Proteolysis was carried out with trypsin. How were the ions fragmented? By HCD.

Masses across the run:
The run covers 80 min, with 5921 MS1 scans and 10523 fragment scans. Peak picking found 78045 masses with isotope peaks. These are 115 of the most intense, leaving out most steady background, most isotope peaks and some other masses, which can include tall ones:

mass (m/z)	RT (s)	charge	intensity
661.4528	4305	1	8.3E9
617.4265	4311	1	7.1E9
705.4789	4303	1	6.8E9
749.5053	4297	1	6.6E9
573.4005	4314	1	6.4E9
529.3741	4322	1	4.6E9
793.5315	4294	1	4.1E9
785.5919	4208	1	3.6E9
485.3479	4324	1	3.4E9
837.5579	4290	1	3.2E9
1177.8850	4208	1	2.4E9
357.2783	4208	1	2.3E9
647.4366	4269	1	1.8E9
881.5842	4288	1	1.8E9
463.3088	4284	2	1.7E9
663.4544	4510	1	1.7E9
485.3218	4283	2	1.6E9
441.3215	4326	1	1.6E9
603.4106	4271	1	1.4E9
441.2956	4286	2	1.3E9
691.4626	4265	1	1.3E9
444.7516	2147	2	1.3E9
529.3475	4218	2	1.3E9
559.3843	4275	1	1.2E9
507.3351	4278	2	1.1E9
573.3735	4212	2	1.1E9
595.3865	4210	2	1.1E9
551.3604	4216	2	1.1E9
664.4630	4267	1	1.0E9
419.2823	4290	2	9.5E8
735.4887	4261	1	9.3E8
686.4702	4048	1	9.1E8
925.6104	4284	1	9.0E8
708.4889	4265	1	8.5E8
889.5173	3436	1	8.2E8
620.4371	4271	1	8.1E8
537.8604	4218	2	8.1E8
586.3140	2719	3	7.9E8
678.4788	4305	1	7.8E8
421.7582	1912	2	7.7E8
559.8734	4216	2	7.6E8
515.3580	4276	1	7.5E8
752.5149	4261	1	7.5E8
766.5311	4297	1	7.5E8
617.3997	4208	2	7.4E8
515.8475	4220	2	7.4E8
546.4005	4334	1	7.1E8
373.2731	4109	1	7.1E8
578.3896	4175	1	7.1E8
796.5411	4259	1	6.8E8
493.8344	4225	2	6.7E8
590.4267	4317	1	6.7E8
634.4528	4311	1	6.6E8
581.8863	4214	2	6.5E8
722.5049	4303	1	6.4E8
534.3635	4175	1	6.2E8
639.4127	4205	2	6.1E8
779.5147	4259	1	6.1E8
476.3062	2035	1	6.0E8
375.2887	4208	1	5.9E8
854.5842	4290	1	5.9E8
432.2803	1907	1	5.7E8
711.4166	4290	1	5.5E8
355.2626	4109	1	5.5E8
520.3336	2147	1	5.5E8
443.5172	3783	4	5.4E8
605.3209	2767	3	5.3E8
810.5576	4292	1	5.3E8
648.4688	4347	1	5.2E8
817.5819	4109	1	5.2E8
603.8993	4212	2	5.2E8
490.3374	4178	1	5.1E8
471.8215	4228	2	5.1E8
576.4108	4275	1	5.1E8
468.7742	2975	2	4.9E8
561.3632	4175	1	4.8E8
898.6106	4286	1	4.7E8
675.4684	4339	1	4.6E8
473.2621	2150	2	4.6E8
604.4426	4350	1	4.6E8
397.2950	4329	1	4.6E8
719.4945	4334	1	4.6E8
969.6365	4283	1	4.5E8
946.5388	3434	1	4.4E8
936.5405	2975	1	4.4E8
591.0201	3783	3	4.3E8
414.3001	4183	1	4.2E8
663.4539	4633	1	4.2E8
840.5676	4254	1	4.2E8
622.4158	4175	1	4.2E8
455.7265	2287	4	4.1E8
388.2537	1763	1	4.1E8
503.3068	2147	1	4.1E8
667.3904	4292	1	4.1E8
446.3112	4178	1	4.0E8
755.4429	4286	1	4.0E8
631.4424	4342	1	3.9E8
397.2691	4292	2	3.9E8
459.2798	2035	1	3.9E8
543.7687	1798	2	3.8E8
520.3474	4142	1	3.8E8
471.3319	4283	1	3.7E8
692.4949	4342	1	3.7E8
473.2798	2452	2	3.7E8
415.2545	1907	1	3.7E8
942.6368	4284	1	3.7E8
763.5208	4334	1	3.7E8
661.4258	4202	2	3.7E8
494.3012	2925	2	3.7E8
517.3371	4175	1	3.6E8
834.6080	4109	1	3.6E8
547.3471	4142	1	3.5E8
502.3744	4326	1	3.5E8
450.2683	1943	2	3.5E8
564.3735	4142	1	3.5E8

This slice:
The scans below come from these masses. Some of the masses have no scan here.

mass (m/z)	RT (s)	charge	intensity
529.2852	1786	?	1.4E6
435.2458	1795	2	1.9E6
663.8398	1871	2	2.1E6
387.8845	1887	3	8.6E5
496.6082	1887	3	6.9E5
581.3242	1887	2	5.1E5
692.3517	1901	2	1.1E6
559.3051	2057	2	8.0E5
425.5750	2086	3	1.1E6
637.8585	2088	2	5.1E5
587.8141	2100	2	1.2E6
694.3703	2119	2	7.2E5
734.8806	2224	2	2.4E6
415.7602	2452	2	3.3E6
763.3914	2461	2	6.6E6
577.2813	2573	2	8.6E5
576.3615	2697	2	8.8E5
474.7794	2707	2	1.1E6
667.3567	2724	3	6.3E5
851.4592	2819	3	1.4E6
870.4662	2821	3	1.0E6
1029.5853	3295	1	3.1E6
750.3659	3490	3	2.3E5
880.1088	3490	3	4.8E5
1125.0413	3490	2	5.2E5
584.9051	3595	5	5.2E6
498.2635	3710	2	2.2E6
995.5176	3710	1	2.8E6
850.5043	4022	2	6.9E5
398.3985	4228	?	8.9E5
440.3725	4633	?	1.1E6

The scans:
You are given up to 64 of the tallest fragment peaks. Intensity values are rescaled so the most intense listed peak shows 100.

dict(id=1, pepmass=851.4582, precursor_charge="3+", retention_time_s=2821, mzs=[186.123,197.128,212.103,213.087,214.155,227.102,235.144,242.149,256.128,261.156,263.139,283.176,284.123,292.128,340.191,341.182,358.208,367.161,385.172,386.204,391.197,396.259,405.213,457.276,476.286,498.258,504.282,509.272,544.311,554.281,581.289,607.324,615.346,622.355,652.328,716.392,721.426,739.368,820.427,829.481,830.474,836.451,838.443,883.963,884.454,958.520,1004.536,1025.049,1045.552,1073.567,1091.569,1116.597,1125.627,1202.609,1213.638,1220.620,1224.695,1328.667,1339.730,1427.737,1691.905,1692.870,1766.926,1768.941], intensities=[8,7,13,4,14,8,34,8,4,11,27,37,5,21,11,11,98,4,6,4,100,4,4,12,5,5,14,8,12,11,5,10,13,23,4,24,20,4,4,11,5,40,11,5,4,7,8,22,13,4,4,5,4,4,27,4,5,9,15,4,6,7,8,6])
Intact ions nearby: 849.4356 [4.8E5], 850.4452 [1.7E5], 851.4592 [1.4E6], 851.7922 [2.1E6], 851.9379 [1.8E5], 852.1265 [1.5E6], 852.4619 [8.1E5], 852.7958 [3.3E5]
Candidate sequences:
1. VYQIPGKPEIVDPASELTASVPNK, confident
Fragment matches: 186.12 int(GK), 197.13 int(VP), 212.10 int(PN), 213.09 int(DP), 214.16 int(QI-CO), 227.10 int(PE), 235.14 a(2), 242.15 int(QI), 256.13 int(PAS), 261.16 y(2), 263.14 b(2), 283.18 int(PGK), 284.12 int(DPA), 292.13 int(YQ), 341.18 y(3)-NH3, 358.21 y(3), 385.17 int(PASE), 391.20 b(3), 396.26 int(IPGK), 405.21 int(YQI), 457.28 y(4), 476.29 a(4), 498.26 b(9)-NH3^2, 504.28 b(4), 509.27 int(PGKPE), 544.31 y(5), 554.28 int(PEIVD), 607.32 y(12)^2, 615.35 y(6), 622.36 int(PGKPEI), 716.39 y(7), 829.48 y(8), 883.96 y(17)^2, 958.52 y(9), 1025.05 y(20)^2, 1045.55 y(10), 1116.60 y(11), 1125.63 b(10), 1213.64 y(12), 1224.70 b(11), 1328.67 y(13), 1339.73 b(12), 1427.74 y(14), 1766.93 y(17)

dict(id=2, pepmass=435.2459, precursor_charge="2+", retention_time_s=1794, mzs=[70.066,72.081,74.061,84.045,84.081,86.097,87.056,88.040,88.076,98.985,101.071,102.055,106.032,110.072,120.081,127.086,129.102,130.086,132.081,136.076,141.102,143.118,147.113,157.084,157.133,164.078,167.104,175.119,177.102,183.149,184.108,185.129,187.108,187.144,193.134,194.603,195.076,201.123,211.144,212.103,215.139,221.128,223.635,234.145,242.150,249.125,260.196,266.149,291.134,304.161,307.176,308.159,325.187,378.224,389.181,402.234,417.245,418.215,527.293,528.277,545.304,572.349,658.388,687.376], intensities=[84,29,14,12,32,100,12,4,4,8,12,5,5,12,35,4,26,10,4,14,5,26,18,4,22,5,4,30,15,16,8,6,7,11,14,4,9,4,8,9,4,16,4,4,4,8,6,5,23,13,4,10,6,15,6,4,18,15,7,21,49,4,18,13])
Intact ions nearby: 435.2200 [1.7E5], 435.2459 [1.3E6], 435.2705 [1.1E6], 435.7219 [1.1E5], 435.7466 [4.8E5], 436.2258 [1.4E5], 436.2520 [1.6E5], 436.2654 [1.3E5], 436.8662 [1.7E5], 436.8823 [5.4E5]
Candidate sequences:
1. NPLQIER, confident
Fragment matches: 70.07 imm(P), 84.05 imm(E-H2O), 86.10 imm(L/I), 87.06 a(1), 101.07 imm(Q), 102.06 imm(E), 175.12 y(1), 183.15 int(PL-CO), 184.11 a(2), 195.08 b(2)-NH3, 211.14 int(PL), 212.10 b(2), 242.15 int(LQ), 304.16 y(2), 307.18 b(3)-H2O, 308.16 b(3)-NH3, 325.19 b(3), 378.22 y(6)^2, 417.25 y(3), 527.29 y(4)-H2O, 528.28 y(4)-NH3, 545.30 y(4), 658.39 y(5)

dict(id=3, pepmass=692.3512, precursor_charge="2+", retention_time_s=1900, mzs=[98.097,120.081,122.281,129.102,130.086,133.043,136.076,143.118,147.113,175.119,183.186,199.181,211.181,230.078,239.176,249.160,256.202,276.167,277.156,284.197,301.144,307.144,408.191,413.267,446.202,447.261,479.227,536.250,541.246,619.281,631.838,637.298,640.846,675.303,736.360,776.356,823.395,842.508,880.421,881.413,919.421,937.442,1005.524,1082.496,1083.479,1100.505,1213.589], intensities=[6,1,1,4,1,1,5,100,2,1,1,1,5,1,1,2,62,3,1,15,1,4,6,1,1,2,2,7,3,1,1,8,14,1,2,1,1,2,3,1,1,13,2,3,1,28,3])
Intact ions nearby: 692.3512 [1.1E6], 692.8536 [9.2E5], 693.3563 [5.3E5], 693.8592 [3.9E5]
Candidate sequences:
1. (cam)-IIYGGSVTGATC(cam)K, leaning
Fragment matches: 129.10 y(1)-H2O, 130.09 y(1)-NH3, 133.04 imm(C(cam)), 136.08 imm(Y), 143.12 a(1), 147.11 y(1), 249.16 int(IY-CO), 256.20 a(2), 277.16 int(IY), 284.20 b(2), 307.14 y(2), 408.19 y(3), 447.26 b(3), 479.23 y(4), 536.25 y(5), 619.28 y(6)-H2O, 637.30 y(6), 736.36 y(7), 823.40 y(8), 880.42 y(9), 937.44 y(10), 1082.50 y(11)-H2O, 1083.48 y(11)-NH3, 1100.51 y(11), 1213.59 y(12)

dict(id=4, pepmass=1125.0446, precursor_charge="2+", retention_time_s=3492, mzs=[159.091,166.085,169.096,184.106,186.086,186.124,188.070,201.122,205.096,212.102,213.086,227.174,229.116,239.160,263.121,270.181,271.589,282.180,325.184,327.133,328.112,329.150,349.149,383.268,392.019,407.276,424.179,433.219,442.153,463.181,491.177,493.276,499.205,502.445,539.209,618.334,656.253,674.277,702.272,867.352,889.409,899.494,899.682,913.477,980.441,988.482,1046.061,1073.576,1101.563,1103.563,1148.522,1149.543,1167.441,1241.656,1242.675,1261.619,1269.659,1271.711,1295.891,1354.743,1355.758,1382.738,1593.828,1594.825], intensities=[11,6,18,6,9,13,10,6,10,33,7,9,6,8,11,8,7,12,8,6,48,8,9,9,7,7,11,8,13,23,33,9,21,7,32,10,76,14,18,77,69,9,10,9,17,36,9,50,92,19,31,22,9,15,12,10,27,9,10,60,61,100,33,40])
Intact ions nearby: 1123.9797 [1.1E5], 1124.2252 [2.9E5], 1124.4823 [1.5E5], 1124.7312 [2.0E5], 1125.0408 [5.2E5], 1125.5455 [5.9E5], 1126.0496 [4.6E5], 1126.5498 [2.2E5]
Candidate sequences:
1. FRENVQDVLPALPNPDDYF, confident
Fragment matches: 166.09 y(1), 169.10 int(PA), 184.11 int(PN-CO), 212.10 int(PN), 213.09 int(PD), 282.18 int(LPA), 325.18 int(LPN), 328.11 int(PDD), 329.15 y(2), 424.18 int(PNPD), 433.22 b(3), 442.15 int(NPDD), 491.18 int(PDDY), 493.28 int(PALPN), 539.21 int(PNPDD), 656.25 y(5), 702.27 int(PNPDDY), 867.35 y(7), 889.41 b(7), 980.44 y(8), 988.48 b(8), 1073.58 a(9), 1101.56 b(9), 1148.52 y(10), 1241.66 a(11), 1261.62 y(11), 1269.66 b(11), 1354.74 a(12), 1382.74 b(12), 1593.83 b(14), 1594.83 b(14) M+1

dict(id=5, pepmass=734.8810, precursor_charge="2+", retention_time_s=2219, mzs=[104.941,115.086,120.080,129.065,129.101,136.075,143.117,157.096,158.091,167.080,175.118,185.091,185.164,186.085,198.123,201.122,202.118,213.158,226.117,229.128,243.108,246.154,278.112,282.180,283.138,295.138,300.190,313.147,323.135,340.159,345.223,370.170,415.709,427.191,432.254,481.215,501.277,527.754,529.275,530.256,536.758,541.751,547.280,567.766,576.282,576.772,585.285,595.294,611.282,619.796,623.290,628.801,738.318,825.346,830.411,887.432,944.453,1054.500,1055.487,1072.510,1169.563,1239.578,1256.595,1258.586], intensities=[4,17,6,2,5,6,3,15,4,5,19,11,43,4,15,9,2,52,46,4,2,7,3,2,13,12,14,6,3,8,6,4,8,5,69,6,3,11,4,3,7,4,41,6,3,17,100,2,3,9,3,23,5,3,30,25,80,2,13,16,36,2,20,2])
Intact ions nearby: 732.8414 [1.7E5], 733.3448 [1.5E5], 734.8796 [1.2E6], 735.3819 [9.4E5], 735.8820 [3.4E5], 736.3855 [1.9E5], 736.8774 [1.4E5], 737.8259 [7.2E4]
Candidate sequences:
1. VLSPQGGPWDSVAR, confident
Fragment matches: 157.10 int(SP-CO), 158.09 y(1)-NH3, 167.08 int(SP-H2O), 175.12 y(1), 185.09 int(SP), 185.16 a(2), 186.09 int(QG), 198.12 int(PQ-CO), 201.12 int(LS), 213.16 b(2), 226.12 int(PQ), 229.13 y(2)-NH3, 243.11 int(QGG), 246.15 y(2), 282.18 b(3)-H2O, 283.14 int(PQG), 295.14 int(SPQ-H2O), 300.19 b(3), 313.15 int(SPQ), 340.16 int(PQGG), 345.22 y(3), 370.17 int(SPQG), 415.71 y(7)^2, 432.25 y(4), 527.75 y(10)-H2O^2, 529.28 y(5)-H2O, 530.26 y(5)-NH3, 536.76 y(10)^2, 547.28 y(5), 576.28 y(11)-H2O^2, 576.77 y(11)-NH3^2, 585.29 y(11)^2, 619.80 y(12)-H2O^2, 623.29 int(PQGGPW), 628.80 y(12)^2, 830.41 y(7), 887.43 y(8), 944.45 y(9), 1054.50 y(10)-H2O, 1055.49 y(10)-NH3, 1072.51 y(10), 1169.56 y(11), 1239.58 y(12)-NH3, 1256.60 y(12)

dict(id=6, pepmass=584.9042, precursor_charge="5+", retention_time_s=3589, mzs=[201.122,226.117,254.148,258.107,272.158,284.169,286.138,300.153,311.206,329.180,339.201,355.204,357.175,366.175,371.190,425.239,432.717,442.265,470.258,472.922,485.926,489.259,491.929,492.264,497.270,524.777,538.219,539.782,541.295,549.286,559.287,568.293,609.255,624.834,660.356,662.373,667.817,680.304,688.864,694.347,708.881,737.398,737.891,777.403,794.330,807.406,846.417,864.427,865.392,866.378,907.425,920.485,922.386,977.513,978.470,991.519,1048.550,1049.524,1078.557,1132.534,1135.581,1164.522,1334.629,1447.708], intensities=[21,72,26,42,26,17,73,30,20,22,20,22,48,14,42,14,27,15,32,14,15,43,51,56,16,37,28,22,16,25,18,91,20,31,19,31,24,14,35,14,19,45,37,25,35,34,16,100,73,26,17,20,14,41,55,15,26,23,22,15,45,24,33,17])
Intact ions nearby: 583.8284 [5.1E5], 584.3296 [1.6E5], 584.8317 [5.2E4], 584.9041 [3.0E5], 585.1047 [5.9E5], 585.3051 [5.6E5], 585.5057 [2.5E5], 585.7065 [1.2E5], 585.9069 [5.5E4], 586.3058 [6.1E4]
Candidate sequences:
1. VADALANAAGHLDDLPGALSALSDLH(cam)AHK, leaning
Fragment matches: 201.12 int(LS), 226.12 int(PGA), 254.15 int(ALS-H2O), 258.11 int(ADA), 272.16 int(ALS), 284.17 y(2), 286.14 b(3), 300.15 int(DAL), 329.18 a(4), 339.20 int(LPGA), 355.20 y(3), 357.18 b(4), 366.18 int(HLD), 371.19 int(ADAL), 432.72 y(7)^2, 442.27 a(5), 470.26 b(5), 489.26 y(8)^2, 491.93 y(14)^3, 492.26 y(14)^3 M+1, 497.27 int(PGALSA), 524.78 y(9)^2, 541.30 b(6), 549.29 y(4), 559.29 y(10)-H2O^2, 568.29 y(10)^2, 624.83 y(11)^2, 660.36 y(12)^2, 662.37 y(5), 667.82 b(14)^2, 688.86 y(13)^2, 777.40 y(6), 846.42 y(7)-H2O, 864.43 y(7), 977.51 y(8), 1048.55 y(9), 1135.58 y(10), 1334.63 b(14), 1447.71 b(15)

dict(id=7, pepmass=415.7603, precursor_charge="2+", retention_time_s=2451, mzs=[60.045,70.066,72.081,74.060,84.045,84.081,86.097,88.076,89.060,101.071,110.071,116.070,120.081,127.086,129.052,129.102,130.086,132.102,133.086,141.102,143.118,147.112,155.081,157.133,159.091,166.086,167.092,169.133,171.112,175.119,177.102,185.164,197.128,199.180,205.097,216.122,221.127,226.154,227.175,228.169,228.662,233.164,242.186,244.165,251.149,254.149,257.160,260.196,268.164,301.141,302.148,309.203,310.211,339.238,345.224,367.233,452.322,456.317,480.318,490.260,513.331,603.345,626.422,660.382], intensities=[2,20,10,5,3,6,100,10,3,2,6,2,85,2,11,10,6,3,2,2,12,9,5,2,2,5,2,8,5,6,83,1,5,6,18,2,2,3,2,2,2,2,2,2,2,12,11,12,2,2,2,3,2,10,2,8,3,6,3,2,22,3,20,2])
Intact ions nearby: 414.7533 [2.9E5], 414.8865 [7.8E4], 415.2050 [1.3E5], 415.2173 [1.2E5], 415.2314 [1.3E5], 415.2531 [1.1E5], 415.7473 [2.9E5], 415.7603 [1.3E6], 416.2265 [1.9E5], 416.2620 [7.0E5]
Candidate sequences:
1. GFLGPVIK, leaning
Fragment matches: 70.07 imm(P), 72.08 imm(V), 84.08 imm(K-NH3), 86.10 imm(L/I), 120.08 imm(F), 127.09 int(GP-CO), 129.10 y(1)-H2O, 130.09 y(1)-NH3, 143.12 int(LG-CO), 147.11 y(1), 155.08 int(GP), 169.13 int(PV-CO), 171.11 int(LG), 177.10 a(2), 197.13 int(PV), 205.10 b(2), 228.66 y(4)^2, 242.19 y(2)-H2O, 254.15 int(GPV), 260.20 y(2), 268.16 int(LGP), 310.21 int(PVI), 367.23 int(LGPV), 456.32 y(4), 626.42 y(6)

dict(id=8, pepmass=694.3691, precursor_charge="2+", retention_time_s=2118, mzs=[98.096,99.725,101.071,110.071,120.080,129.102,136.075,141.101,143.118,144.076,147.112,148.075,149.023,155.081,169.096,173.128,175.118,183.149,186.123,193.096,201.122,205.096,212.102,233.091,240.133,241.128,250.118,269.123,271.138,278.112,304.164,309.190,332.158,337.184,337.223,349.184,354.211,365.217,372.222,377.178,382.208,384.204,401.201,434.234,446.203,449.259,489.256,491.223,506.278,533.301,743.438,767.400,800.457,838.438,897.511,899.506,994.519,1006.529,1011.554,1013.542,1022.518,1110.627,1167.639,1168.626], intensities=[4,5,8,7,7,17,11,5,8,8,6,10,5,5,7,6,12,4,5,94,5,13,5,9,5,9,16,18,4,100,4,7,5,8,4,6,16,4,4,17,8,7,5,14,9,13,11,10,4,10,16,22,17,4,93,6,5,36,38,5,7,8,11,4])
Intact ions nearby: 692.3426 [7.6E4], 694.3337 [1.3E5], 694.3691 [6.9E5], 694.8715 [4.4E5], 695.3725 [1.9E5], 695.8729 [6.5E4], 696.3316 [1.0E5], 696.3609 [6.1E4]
Candidate sequences:
1. (cam)-YGVNPGPIVGTTR, fairly confident
Fragment matches: 136.08 imm(Y), 155.08 int(PG), 175.12 y(1), 193.10 a(1), 212.10 int(NP), 250.12 a(2), 269.12 int(NPG), 271.14 int(GVN), 278.11 b(2), 349.18 a(3), 365.22 int(PGPI), 372.22 y(7)^2, 377.18 b(3), 434.23 y(4), 449.26 y(9)^2, 491.22 b(4), 506.28 y(10)^2, 533.30 y(5), 743.44 y(7), 800.46 y(8), 897.51 y(9), 1011.55 y(10), 1110.63 y(11), 1167.64 y(12)

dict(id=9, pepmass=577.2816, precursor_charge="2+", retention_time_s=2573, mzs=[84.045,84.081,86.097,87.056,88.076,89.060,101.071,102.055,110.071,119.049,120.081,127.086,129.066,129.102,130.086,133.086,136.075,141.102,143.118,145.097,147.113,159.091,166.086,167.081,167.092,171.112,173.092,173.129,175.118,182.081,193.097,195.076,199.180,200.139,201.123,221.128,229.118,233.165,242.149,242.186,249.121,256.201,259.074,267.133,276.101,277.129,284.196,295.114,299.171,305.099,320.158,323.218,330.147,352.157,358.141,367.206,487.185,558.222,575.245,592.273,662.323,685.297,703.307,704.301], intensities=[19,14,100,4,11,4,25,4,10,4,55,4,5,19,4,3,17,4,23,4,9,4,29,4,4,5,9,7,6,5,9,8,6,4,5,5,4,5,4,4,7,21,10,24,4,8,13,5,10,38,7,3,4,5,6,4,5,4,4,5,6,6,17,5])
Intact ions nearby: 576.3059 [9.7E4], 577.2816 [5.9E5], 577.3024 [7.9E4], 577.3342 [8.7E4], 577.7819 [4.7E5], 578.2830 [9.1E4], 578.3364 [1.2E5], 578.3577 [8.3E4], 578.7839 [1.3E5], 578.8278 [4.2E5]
Candidate sequences:
1. QM(ox)VEAQLATF, confident
Fragment matches: 84.05 imm(E-H2O), 86.10 imm(L/I), 101.07 a(1), 102.06 imm(E), 120.08 imm(F), 145.10 int(AT-CO), 166.09 y(1), 173.09 int(AT), 201.12 int(VE-CO), 229.12 int(VE), 242.15 int(QL), 249.12 y(2)-H2O, 259.07 b(2)-NH3, 267.13 y(2), 276.10 b(2), 320.16 y(3)-H2O, 358.14 b(3)-NH3, 487.19 b(4)-NH3, 558.22 b(5)-NH3, 575.25 b(5), 685.30 b(6)-H2O, 703.31 b(6)

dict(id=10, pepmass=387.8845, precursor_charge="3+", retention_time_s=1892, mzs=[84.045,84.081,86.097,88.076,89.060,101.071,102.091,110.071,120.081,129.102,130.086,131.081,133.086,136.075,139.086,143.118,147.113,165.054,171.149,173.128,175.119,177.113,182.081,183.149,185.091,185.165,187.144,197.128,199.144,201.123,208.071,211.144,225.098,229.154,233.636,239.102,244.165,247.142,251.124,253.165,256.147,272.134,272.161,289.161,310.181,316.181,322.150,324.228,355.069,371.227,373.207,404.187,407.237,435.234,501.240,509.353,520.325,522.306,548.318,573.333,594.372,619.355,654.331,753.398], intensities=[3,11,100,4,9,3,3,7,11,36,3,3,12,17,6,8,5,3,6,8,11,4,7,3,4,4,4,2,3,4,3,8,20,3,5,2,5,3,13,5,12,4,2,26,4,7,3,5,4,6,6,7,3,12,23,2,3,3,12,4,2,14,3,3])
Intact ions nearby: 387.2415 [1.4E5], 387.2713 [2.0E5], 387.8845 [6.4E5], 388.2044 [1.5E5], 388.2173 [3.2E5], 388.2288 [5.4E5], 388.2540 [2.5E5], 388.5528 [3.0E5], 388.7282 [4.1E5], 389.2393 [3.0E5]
Candidate sequences:
1. SHPLLIPDNR, confident
Fragment matches: 86.10 imm(L/I), 110.07 imm(H), 175.12 y(1), 183.15 int(PL-CO), 211.14 int(PL), 225.10 b(2), 251.12 y(4)^2, 272.13 y(2)-NH3, 289.16 y(2), 322.15 b(3), 324.23 int(PLL), 404.19 y(3), 407.24 a(4), 435.23 b(4), 501.24 y(4), 520.33 a(5), 548.32 b(5)

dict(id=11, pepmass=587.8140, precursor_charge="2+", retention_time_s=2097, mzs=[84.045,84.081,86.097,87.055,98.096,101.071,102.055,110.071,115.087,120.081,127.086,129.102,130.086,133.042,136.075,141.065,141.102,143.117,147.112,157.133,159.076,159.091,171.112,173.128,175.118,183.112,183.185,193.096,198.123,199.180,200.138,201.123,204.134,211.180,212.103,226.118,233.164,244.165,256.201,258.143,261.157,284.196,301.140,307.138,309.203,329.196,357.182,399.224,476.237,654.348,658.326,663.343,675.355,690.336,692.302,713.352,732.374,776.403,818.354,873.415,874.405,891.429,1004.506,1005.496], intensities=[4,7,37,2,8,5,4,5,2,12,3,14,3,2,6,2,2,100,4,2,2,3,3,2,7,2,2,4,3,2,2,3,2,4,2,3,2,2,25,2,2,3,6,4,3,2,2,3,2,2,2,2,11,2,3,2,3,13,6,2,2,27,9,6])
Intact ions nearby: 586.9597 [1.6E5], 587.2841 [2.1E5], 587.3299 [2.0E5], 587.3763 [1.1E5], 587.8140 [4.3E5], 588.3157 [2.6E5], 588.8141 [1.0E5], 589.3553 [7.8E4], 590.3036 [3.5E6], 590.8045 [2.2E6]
Candidate sequences:
1. (cam)-IIDTPQFQR, fairly confident
Fragment matches: 84.05 imm(Q-NH3), 86.10 imm(L/I), 101.07 imm(Q), 120.08 imm(F), 143.12 a(1), 171.11 b(1), 175.12 y(1), 198.12 int(PQ-CO), 226.12 int(PQ), 256.20 a(2), 284.20 b(2), 399.22 b(3), 658.33 y(5)-NH3, 675.36 y(5), 776.40 y(6), 873.42 y(7)-H2O, 874.41 y(7)-NH3, 891.43 y(7), 1004.51 y(8)

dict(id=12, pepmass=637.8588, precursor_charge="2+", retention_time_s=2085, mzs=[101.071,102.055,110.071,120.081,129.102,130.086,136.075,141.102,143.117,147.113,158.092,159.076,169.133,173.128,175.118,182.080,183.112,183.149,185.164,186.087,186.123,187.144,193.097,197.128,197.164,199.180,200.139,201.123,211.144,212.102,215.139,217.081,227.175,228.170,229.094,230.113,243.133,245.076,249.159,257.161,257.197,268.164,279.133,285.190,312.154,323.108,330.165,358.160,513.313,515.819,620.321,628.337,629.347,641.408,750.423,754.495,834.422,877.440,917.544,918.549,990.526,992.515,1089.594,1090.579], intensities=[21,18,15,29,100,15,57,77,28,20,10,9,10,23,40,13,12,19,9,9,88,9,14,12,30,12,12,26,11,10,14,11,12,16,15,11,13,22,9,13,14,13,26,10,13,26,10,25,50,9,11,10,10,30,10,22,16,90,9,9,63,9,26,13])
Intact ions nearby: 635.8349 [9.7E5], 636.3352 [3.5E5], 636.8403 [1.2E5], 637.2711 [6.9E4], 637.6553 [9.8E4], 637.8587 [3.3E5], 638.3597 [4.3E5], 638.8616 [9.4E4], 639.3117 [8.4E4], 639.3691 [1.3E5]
Candidate sequences:
1. EDLYLKPIQR, fairly confident
Fragment matches: 101.07 imm(Q), 102.06 a(1), 136.08 imm(Y), 158.09 y(1)-NH3, 175.12 y(1), 217.08 a(2), 245.08 b(2), 330.17 a(3), 358.16 b(3), 513.31 y(4), 515.82 y(8)^2, 629.35 parent-NH3^2, 641.41 y(5), 754.50 y(6)

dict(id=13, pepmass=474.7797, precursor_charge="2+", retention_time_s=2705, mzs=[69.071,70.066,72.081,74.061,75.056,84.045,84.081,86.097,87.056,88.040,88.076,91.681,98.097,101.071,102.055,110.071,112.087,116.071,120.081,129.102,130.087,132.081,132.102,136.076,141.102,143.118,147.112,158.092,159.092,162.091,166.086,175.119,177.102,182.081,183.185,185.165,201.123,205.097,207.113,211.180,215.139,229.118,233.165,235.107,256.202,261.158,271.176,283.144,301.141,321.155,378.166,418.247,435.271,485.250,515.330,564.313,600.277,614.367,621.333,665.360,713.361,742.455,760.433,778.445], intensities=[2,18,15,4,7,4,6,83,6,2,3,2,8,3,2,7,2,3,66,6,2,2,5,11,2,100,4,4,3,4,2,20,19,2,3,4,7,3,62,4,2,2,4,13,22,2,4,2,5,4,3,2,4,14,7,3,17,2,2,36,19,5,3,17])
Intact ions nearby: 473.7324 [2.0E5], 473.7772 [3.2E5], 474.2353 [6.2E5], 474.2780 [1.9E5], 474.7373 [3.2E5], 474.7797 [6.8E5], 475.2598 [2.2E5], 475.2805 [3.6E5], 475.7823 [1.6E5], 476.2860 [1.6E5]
Candidate sequences:
1. (cam)-ILTEFLR, fairly confident
Fragment matches: 74.06 imm(T), 84.05 imm(E-H2O), 86.10 imm(L/I), 102.06 imm(E), 112.09 imm(R-NH3), 120.08 imm(F), 143.12 a(1), 158.09 y(1)-NH3, 175.12 y(1), 215.14 int(LT), 233.17 int(FL-CO), 256.20 a(2), 261.16 int(FL), 271.18 y(2)-NH3, 378.17 int(TEF), 418.25 y(3)-NH3, 435.27 y(3), 564.31 y(4), 665.36 y(5), 760.43 y(6)-H2O, 778.45 y(6)

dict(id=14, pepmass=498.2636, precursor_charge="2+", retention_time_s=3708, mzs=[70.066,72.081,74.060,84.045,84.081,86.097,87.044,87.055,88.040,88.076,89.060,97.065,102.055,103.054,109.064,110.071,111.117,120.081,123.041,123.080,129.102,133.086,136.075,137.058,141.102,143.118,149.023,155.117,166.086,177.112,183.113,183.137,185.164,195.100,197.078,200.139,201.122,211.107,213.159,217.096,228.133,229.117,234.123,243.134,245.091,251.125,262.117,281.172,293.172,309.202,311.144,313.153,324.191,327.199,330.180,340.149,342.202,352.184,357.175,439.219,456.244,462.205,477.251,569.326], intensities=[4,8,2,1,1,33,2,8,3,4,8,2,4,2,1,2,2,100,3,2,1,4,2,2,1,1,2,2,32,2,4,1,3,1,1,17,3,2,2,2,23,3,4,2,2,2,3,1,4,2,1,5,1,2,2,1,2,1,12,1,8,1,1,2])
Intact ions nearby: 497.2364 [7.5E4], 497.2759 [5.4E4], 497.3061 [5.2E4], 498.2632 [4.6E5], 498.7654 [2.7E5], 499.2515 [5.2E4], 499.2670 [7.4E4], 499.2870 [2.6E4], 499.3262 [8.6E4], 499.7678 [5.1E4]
Candidate sequences:
1. NLEVLNFF, confident
Fragment matches: 72.08 imm(V), 84.05 imm(E-H2O), 86.10 imm(L/I), 87.06 a(1), 102.06 imm(E), 120.08 imm(F), 166.09 y(1), 185.16 int(VL-CO), 200.14 a(2), 201.12 int(EV-CO), 211.11 b(2)-NH3, 213.16 int(VL), 228.13 b(2), 229.12 int(EV), 234.12 int(NF-CO), 243.13 int(LE), 262.12 int(NF), 313.15 y(2), 324.19 int(LEV-H2O), 327.20 int(VLN), 340.15 b(3)-NH3, 342.20 int(LEV), 357.18 b(3), 439.22 b(4)-NH3, 456.24 b(4), 569.33 b(5)

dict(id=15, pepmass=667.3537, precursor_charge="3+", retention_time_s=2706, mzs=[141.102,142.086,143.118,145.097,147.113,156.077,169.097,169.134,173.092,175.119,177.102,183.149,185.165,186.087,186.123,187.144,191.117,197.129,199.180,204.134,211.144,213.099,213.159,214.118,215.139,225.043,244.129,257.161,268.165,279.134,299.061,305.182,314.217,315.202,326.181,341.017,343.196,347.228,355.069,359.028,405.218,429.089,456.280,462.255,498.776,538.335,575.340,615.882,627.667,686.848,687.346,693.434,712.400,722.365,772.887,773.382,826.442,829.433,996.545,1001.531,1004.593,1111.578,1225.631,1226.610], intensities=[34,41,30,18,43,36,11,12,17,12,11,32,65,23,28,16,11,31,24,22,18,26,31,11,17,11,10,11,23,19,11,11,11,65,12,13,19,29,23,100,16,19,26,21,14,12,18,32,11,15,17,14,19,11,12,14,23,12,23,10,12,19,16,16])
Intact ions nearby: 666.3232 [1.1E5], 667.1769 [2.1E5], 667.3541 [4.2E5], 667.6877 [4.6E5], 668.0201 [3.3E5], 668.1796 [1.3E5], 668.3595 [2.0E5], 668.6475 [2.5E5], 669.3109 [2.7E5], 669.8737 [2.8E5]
Candidate sequences: unassigned

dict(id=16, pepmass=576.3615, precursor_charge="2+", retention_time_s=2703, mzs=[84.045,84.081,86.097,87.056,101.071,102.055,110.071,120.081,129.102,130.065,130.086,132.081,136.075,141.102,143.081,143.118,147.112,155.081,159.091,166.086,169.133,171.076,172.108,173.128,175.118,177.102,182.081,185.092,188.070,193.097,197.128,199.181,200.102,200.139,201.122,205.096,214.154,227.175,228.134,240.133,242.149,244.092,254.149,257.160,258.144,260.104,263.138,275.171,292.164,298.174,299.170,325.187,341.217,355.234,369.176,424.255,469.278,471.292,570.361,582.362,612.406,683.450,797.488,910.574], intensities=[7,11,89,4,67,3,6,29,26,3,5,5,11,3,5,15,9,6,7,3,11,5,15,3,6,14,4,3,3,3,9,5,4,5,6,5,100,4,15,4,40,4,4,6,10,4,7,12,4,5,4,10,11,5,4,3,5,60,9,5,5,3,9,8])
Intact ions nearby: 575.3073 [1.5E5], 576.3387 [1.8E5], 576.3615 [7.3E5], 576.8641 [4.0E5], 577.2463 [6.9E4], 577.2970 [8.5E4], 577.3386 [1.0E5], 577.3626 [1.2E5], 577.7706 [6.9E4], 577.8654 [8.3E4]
Candidate sequences:
1. (cam)-ALLNLVPVQK, leaning
Fragment matches: 84.05 imm(Q-NH3), 84.08 imm(K-NH3), 86.10 imm(L/I), 87.06 imm(N), 101.07 a(1), 129.10 y(1)-H2O, 130.09 y(1)-NH3, 147.11 y(1), 169.13 int(VP-CO), 197.13 int(VP), 199.18 int(LL-CO), 200.14 int(LN-CO), 214.15 a(2), 227.18 int(LL), 228.13 int(LN), 242.15 b(2), 257.16 y(2)-H2O, 258.14 y(2)-NH3, 275.17 y(2), 325.19 int(PVQ), 341.22 int(LLN), 355.23 b(3), 424.26 int(NLVP), 469.28 b(4), 471.29 y(4), 570.36 y(5), 582.36 b(5), 683.45 y(6), 797.49 y(7), 910.57 y(8)

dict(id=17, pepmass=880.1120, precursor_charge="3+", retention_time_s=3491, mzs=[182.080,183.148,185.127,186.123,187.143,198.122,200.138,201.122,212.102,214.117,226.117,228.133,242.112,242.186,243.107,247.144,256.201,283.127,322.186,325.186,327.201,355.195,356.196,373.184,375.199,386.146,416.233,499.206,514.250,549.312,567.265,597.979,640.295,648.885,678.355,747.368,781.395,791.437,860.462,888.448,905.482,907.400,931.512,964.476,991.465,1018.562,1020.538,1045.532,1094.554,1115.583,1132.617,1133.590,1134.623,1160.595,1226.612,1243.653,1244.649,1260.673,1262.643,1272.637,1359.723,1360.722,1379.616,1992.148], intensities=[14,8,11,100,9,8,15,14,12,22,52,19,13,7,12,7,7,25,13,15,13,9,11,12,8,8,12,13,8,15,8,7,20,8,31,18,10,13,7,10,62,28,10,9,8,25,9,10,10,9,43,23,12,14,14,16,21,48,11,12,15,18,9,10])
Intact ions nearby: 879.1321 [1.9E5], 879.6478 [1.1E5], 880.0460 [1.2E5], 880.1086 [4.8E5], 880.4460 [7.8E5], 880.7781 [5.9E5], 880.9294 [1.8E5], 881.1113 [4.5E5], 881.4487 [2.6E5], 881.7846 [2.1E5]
Candidate sequences:
1. (cam)-KMVTTEC(cam)PQFVQNINIENLFR, fairly confident
Fragment matches: 186.12 b(1), 198.12 int(PQ-CO), 200.14 int(VQ-CO), 201.12 int(VT), 226.12 int(PQ), 228.13 int(VQ), 243.11 int(QN), 247.14 int(FV), 322.19 y(2), 373.18 int(PQF), 375.20 int(QFV), 386.15 int(C(cam)PQ), 416.23 b(3), 549.31 y(4), 640.30 b(10)^2, 678.36 y(5), 747.37 b(6), 791.44 y(6), 888.45 y(7)-NH3, 905.48 y(7), 907.40 b(7), 1018.56 y(8), 1115.58 y(9)-NH3, 1132.62 y(9), 1243.65 y(10)-NH3, 1244.65 y(10)-NH3 M+1, 1260.67 y(10), 1359.72 y(11), 1360.72 y(11) M+1

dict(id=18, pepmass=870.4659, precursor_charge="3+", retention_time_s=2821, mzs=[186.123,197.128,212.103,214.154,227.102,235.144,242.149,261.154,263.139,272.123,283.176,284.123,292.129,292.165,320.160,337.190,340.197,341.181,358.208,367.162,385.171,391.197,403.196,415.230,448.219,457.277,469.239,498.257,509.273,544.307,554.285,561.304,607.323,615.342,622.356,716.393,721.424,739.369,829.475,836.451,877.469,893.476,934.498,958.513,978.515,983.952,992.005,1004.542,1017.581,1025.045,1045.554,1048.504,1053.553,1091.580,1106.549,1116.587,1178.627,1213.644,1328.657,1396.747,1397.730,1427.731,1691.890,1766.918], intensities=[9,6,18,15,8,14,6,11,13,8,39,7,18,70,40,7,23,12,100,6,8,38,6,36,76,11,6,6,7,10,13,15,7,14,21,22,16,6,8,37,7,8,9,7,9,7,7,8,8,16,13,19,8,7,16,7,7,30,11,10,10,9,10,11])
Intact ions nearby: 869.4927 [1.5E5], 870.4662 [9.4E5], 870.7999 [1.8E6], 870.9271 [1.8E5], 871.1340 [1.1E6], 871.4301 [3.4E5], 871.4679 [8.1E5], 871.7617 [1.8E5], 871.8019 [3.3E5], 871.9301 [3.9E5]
Against scan 1, the neutral mass is about 57.02 Da heavier. Shared peaks include that scan's y(10), y(11), y(12), y(12)^2, y(13), y(14), y(17) and y(20)^2. Moved by the same mass: scan 1's b(2) to 320.16, b(3) to 448.22, b(4) to 561.30, b(12) to 1396.75.
Candidate sequences:
1. (cam)-VYQIPGKPEIVDPASELTASVPNK, leaning
Fragment matches: 186.12 int(GK), 197.13 int(VP), 212.10 int(PN), 214.15 int(QI-CO), 227.10 int(PE), 242.15 int(QI), 261.15 y(2), 283.18 int(PGK), 284.12 int(DPA), 292.13 int(YQ), 292.17 a(2), 320.16 b(2), 340.20 y(3)-H2O, 341.18 y(3)-NH3, 358.21 y(3), 385.17 int(PASE), 448.22 b(3), 457.28 y(4), 498.26 int(PASEL), 509.27 int(PGKPE), 544.31 y(5), 554.29 int(PEIVD), 561.30 b(4), 607.32 y(12)^2, 615.34 y(6), 622.36 int(PGKPEI), 716.39 y(7), 829.48 y(8), 958.51 y(9), 1025.05 y(20)^2, 1045.55 y(10), 1116.59 y(11), 1213.64 y(12), 1328.66 y(13), 1396.75 b(12), 1427.73 y(14), 1766.92 y(17)

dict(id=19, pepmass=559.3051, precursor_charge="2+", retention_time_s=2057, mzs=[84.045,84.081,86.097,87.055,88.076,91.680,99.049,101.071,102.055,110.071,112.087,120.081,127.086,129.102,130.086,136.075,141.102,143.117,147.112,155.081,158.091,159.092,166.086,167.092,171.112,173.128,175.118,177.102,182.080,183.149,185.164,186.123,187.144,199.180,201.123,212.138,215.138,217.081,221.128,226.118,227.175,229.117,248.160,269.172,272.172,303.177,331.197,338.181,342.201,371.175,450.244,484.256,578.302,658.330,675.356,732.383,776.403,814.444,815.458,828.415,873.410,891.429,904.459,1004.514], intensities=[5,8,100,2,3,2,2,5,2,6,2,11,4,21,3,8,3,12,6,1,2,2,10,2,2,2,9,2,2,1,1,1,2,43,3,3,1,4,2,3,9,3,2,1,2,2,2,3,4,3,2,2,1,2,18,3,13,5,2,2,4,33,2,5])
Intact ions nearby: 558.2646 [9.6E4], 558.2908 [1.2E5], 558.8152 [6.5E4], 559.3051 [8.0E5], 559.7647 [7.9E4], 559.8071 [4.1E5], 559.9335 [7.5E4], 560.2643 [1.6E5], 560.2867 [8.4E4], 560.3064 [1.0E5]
Compared with scan 11, this peptide measures about 57.02 Da lighter. Shared peaks include scan 11's y(1), y(5), y(6), y(7) and y(8). Moved by the same mass: scan 11's b(2) to 227.18, b(3) to 342.20.
Candidate sequences:
1. IIDTPQFQR, confident
Fragment matches: 84.05 imm(Q-NH3), 86.10 imm(L/I), 101.07 imm(Q), 112.09 imm(R-NH3), 120.08 imm(F), 158.09 y(1)-NH3, 175.12 y(1), 199.18 a(2), 201.12 int(ID-CO), 217.08 int(DT), 226.12 int(PQ), 227.18 b(2), 229.12 int(ID), 303.18 y(2), 338.18 y(5)^2, 342.20 b(3), 450.24 y(3), 578.30 y(4), 658.33 y(5)-NH3, 675.36 y(5), 776.40 y(6), 891.43 y(7), 1004.51 y(8)

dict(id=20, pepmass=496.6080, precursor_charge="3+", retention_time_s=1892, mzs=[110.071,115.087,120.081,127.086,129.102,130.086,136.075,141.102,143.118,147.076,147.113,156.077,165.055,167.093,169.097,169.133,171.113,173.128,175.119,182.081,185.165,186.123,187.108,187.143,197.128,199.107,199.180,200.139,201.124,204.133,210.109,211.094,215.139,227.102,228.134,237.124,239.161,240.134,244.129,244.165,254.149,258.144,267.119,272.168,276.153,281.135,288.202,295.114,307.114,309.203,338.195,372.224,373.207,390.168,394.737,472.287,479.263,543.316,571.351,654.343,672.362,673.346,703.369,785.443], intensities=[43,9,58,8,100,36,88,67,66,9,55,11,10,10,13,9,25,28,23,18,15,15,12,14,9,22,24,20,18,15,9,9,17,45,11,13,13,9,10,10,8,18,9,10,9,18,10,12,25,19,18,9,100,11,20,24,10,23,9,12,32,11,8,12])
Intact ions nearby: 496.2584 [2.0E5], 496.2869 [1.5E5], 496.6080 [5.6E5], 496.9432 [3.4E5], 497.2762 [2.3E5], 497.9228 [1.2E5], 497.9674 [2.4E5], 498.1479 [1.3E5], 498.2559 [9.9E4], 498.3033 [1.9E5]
Candidate sequences:
1. (cam)-KKPEYLEGLPEK, leaning
2. K(cam)KPEYLEGLPEK, doubtful
Fragment matches, assuming the first: 129.10 y(1)-H2O, 130.09 y(1)-NH3, 136.08 imm(Y), 147.11 y(1), 186.12 b(1), 187.11 y(3)^2, 258.14 y(2)-H2O, 276.15 y(2), 373.21 y(3), 390.17 int(PEY), 543.32 y(5), 654.34 y(6)-H2O, 672.36 y(6), 703.37 b(5), 785.44 y(7)

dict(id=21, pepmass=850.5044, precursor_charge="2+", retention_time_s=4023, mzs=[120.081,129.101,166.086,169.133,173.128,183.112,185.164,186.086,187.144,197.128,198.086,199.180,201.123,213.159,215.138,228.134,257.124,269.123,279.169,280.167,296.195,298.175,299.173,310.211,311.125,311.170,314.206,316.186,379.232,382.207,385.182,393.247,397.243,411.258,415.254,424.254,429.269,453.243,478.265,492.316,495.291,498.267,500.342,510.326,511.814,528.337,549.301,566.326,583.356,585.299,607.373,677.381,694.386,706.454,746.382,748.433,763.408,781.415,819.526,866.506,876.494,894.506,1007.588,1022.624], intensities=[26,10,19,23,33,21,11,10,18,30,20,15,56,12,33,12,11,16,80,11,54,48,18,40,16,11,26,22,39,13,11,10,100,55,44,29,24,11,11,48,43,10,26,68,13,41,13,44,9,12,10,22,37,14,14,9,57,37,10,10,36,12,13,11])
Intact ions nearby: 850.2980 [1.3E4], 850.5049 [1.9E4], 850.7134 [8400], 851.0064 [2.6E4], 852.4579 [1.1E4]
Candidate sequences:
1. VTLTLPVLNAAQSIIF, fairly confident
Fragment matches: 120.08 imm(F), 166.09 y(1), 173.13 a(2), 183.11 b(2)-H2O, 201.12 b(2), 257.12 int(NAA), 279.17 y(2), 296.20 b(3)-H2O, 298.18 int(TLT-H2O), 299.17 int(LNA), 310.21 int(LPV), 314.21 b(3), 316.19 int(TLT), 385.18 int(NAAQ), 397.24 b(4)-H2O, 411.26 int(TLPV), 415.25 b(4), 424.25 int(PVLN), 429.27 int(TLTL), 495.29 int(PVLNA), 500.34 a(5), 510.33 b(5)-H2O, 528.34 b(5), 566.33 int(PVLNAA), 607.37 b(6)-H2O, 706.45 b(7)-H2O, 819.53 b(8)-H2O, 1022.62 b(10)

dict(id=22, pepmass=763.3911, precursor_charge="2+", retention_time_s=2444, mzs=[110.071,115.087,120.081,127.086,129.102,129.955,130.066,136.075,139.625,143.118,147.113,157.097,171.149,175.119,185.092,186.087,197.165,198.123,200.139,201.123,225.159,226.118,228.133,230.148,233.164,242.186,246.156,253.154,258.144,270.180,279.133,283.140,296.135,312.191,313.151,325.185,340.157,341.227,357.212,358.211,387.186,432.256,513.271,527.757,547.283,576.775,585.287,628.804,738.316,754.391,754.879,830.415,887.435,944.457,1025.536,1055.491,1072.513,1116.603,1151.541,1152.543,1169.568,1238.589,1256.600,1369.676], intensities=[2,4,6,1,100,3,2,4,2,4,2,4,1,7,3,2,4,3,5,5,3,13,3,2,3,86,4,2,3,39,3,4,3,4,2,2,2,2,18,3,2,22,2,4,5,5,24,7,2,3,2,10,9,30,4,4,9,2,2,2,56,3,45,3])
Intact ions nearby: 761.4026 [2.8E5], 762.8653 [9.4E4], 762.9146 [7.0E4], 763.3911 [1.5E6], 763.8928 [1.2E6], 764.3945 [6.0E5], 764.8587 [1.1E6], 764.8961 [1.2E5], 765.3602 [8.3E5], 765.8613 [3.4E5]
Against scan 5, the neutral mass is about 57.02 Da heavier. The peaks in common include that scan's y(7), y(8), y(9), y(10), y(11), y(11)^2, y(12) and y(12)^2. Moved by the same mass: that scan's b(2) to 270.18, b(3) to 357.21.
Candidate sequences:
1. (cam)-VLSPQGGPWDSVAR, leaning
Fragment matches: 129.10 a(1), 157.10 b(1), 175.12 y(1), 185.09 int(SP), 186.09 int(QG), 198.12 int(PQ-CO), 201.12 int(LS), 226.12 int(PQ), 242.19 a(2), 246.16 y(2), 258.14 int(SVA), 270.18 b(2), 283.14 int(PQG), 313.15 int(SPQ), 357.21 b(3), 432.26 y(4), 527.76 y(10)-H2O^2, 547.28 y(5), 576.78 y(11)-NH3^2, 585.29 y(11)^2, 628.80 y(12)^2, 754.39 parent-H2O^2, 754.88 parent-NH3^2, 830.42 y(7), 887.44 y(8), 944.46 y(9), 1055.49 y(10)-NH3, 1072.51 y(10), 1152.54 y(11)-NH3, 1169.57 y(11), 1238.59 y(12)-H2O, 1256.60 y(12), 1369.68 y(13)

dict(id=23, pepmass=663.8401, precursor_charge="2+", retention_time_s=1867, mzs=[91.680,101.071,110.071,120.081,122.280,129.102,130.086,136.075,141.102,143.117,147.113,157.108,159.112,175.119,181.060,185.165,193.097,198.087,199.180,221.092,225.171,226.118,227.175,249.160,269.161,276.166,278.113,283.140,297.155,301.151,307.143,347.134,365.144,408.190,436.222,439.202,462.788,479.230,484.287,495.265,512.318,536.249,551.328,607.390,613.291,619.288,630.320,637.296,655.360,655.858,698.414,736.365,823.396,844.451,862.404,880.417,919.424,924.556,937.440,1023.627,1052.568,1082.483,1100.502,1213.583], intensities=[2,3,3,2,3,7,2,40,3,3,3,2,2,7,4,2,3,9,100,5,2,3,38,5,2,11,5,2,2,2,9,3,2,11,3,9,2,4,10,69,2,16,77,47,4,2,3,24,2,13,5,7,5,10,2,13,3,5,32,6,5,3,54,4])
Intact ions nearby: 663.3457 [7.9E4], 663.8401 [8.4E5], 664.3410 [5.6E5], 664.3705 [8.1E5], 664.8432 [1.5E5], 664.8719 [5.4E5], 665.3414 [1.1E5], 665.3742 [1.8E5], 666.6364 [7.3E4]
Candidate sequences:
1. IIYGGSVTGATC(cam)K, confident
Fragment matches: 129.10 y(1)-H2O, 130.09 y(1)-NH3, 136.08 imm(Y), 147.11 y(1), 193.10 int(YG-CO), 199.18 a(2), 221.09 int(YG), 227.18 b(2), 278.11 int(YGG), 301.15 int(GGSV), 307.14 y(2), 365.14 int(YGGS), 408.19 y(3), 479.23 y(4), 536.25 y(5), 619.29 y(6)-H2O, 637.30 y(6), 736.37 y(7), 823.40 y(8), 862.40 y(9)-H2O, 880.42 y(9), 919.42 y(10)-H2O, 937.44 y(10), 1082.48 y(11)-H2O, 1100.50 y(11), 1213.58 y(12)

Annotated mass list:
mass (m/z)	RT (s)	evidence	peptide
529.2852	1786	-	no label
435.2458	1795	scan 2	NPLQIER
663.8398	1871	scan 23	IIYGGSVTGATC(cam)K
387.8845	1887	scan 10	SHPLLIPDNR
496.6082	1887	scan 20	(cam)-KKPEYLEGLPEK (uncertain)
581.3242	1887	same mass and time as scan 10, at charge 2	SHPLLIPDNR
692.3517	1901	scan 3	(cam)-IIYGGSVTGATC(cam)K (uncertain)
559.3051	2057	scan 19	IIDTPQFQR
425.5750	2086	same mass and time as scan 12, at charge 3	EDLYLKPIQR
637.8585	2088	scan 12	EDLYLKPIQR
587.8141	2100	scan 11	(cam)-IIDTPQFQR
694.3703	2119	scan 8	(cam)-YGVNPGPIVGTTR
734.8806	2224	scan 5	VLSPQGGPWDSVAR
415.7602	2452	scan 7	GFLGPVIK (uncertain)
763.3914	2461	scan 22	(cam)-VLSPQGGPWDSVAR (uncertain)
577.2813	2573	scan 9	QM(ox)VEAQLATF
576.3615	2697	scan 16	(cam)-ALLNLVPVQK (uncertain)
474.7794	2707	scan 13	(cam)-ILTEFLR
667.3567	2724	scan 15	no label
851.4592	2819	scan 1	VYQIPGKPEIVDPASELTASVPNK
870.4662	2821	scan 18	(cam)-VYQIPGKPEIVDPASELTASVPNK (uncertain)
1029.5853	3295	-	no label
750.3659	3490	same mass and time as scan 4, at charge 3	FRENVQDVLPALPNPDDYF
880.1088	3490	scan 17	(cam)-KMVTTEC(cam)PQFVQNINIENLFR
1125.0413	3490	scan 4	FRENVQDVLPALPNPDDYF
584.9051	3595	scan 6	VADALANAAGHLDDLPGALSALSDLH(cam)AHK (uncertain)
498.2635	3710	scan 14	NLEVLNFF
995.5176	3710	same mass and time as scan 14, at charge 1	NLEVLNFF
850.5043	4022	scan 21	VTLTLPVLNAAQSIIF
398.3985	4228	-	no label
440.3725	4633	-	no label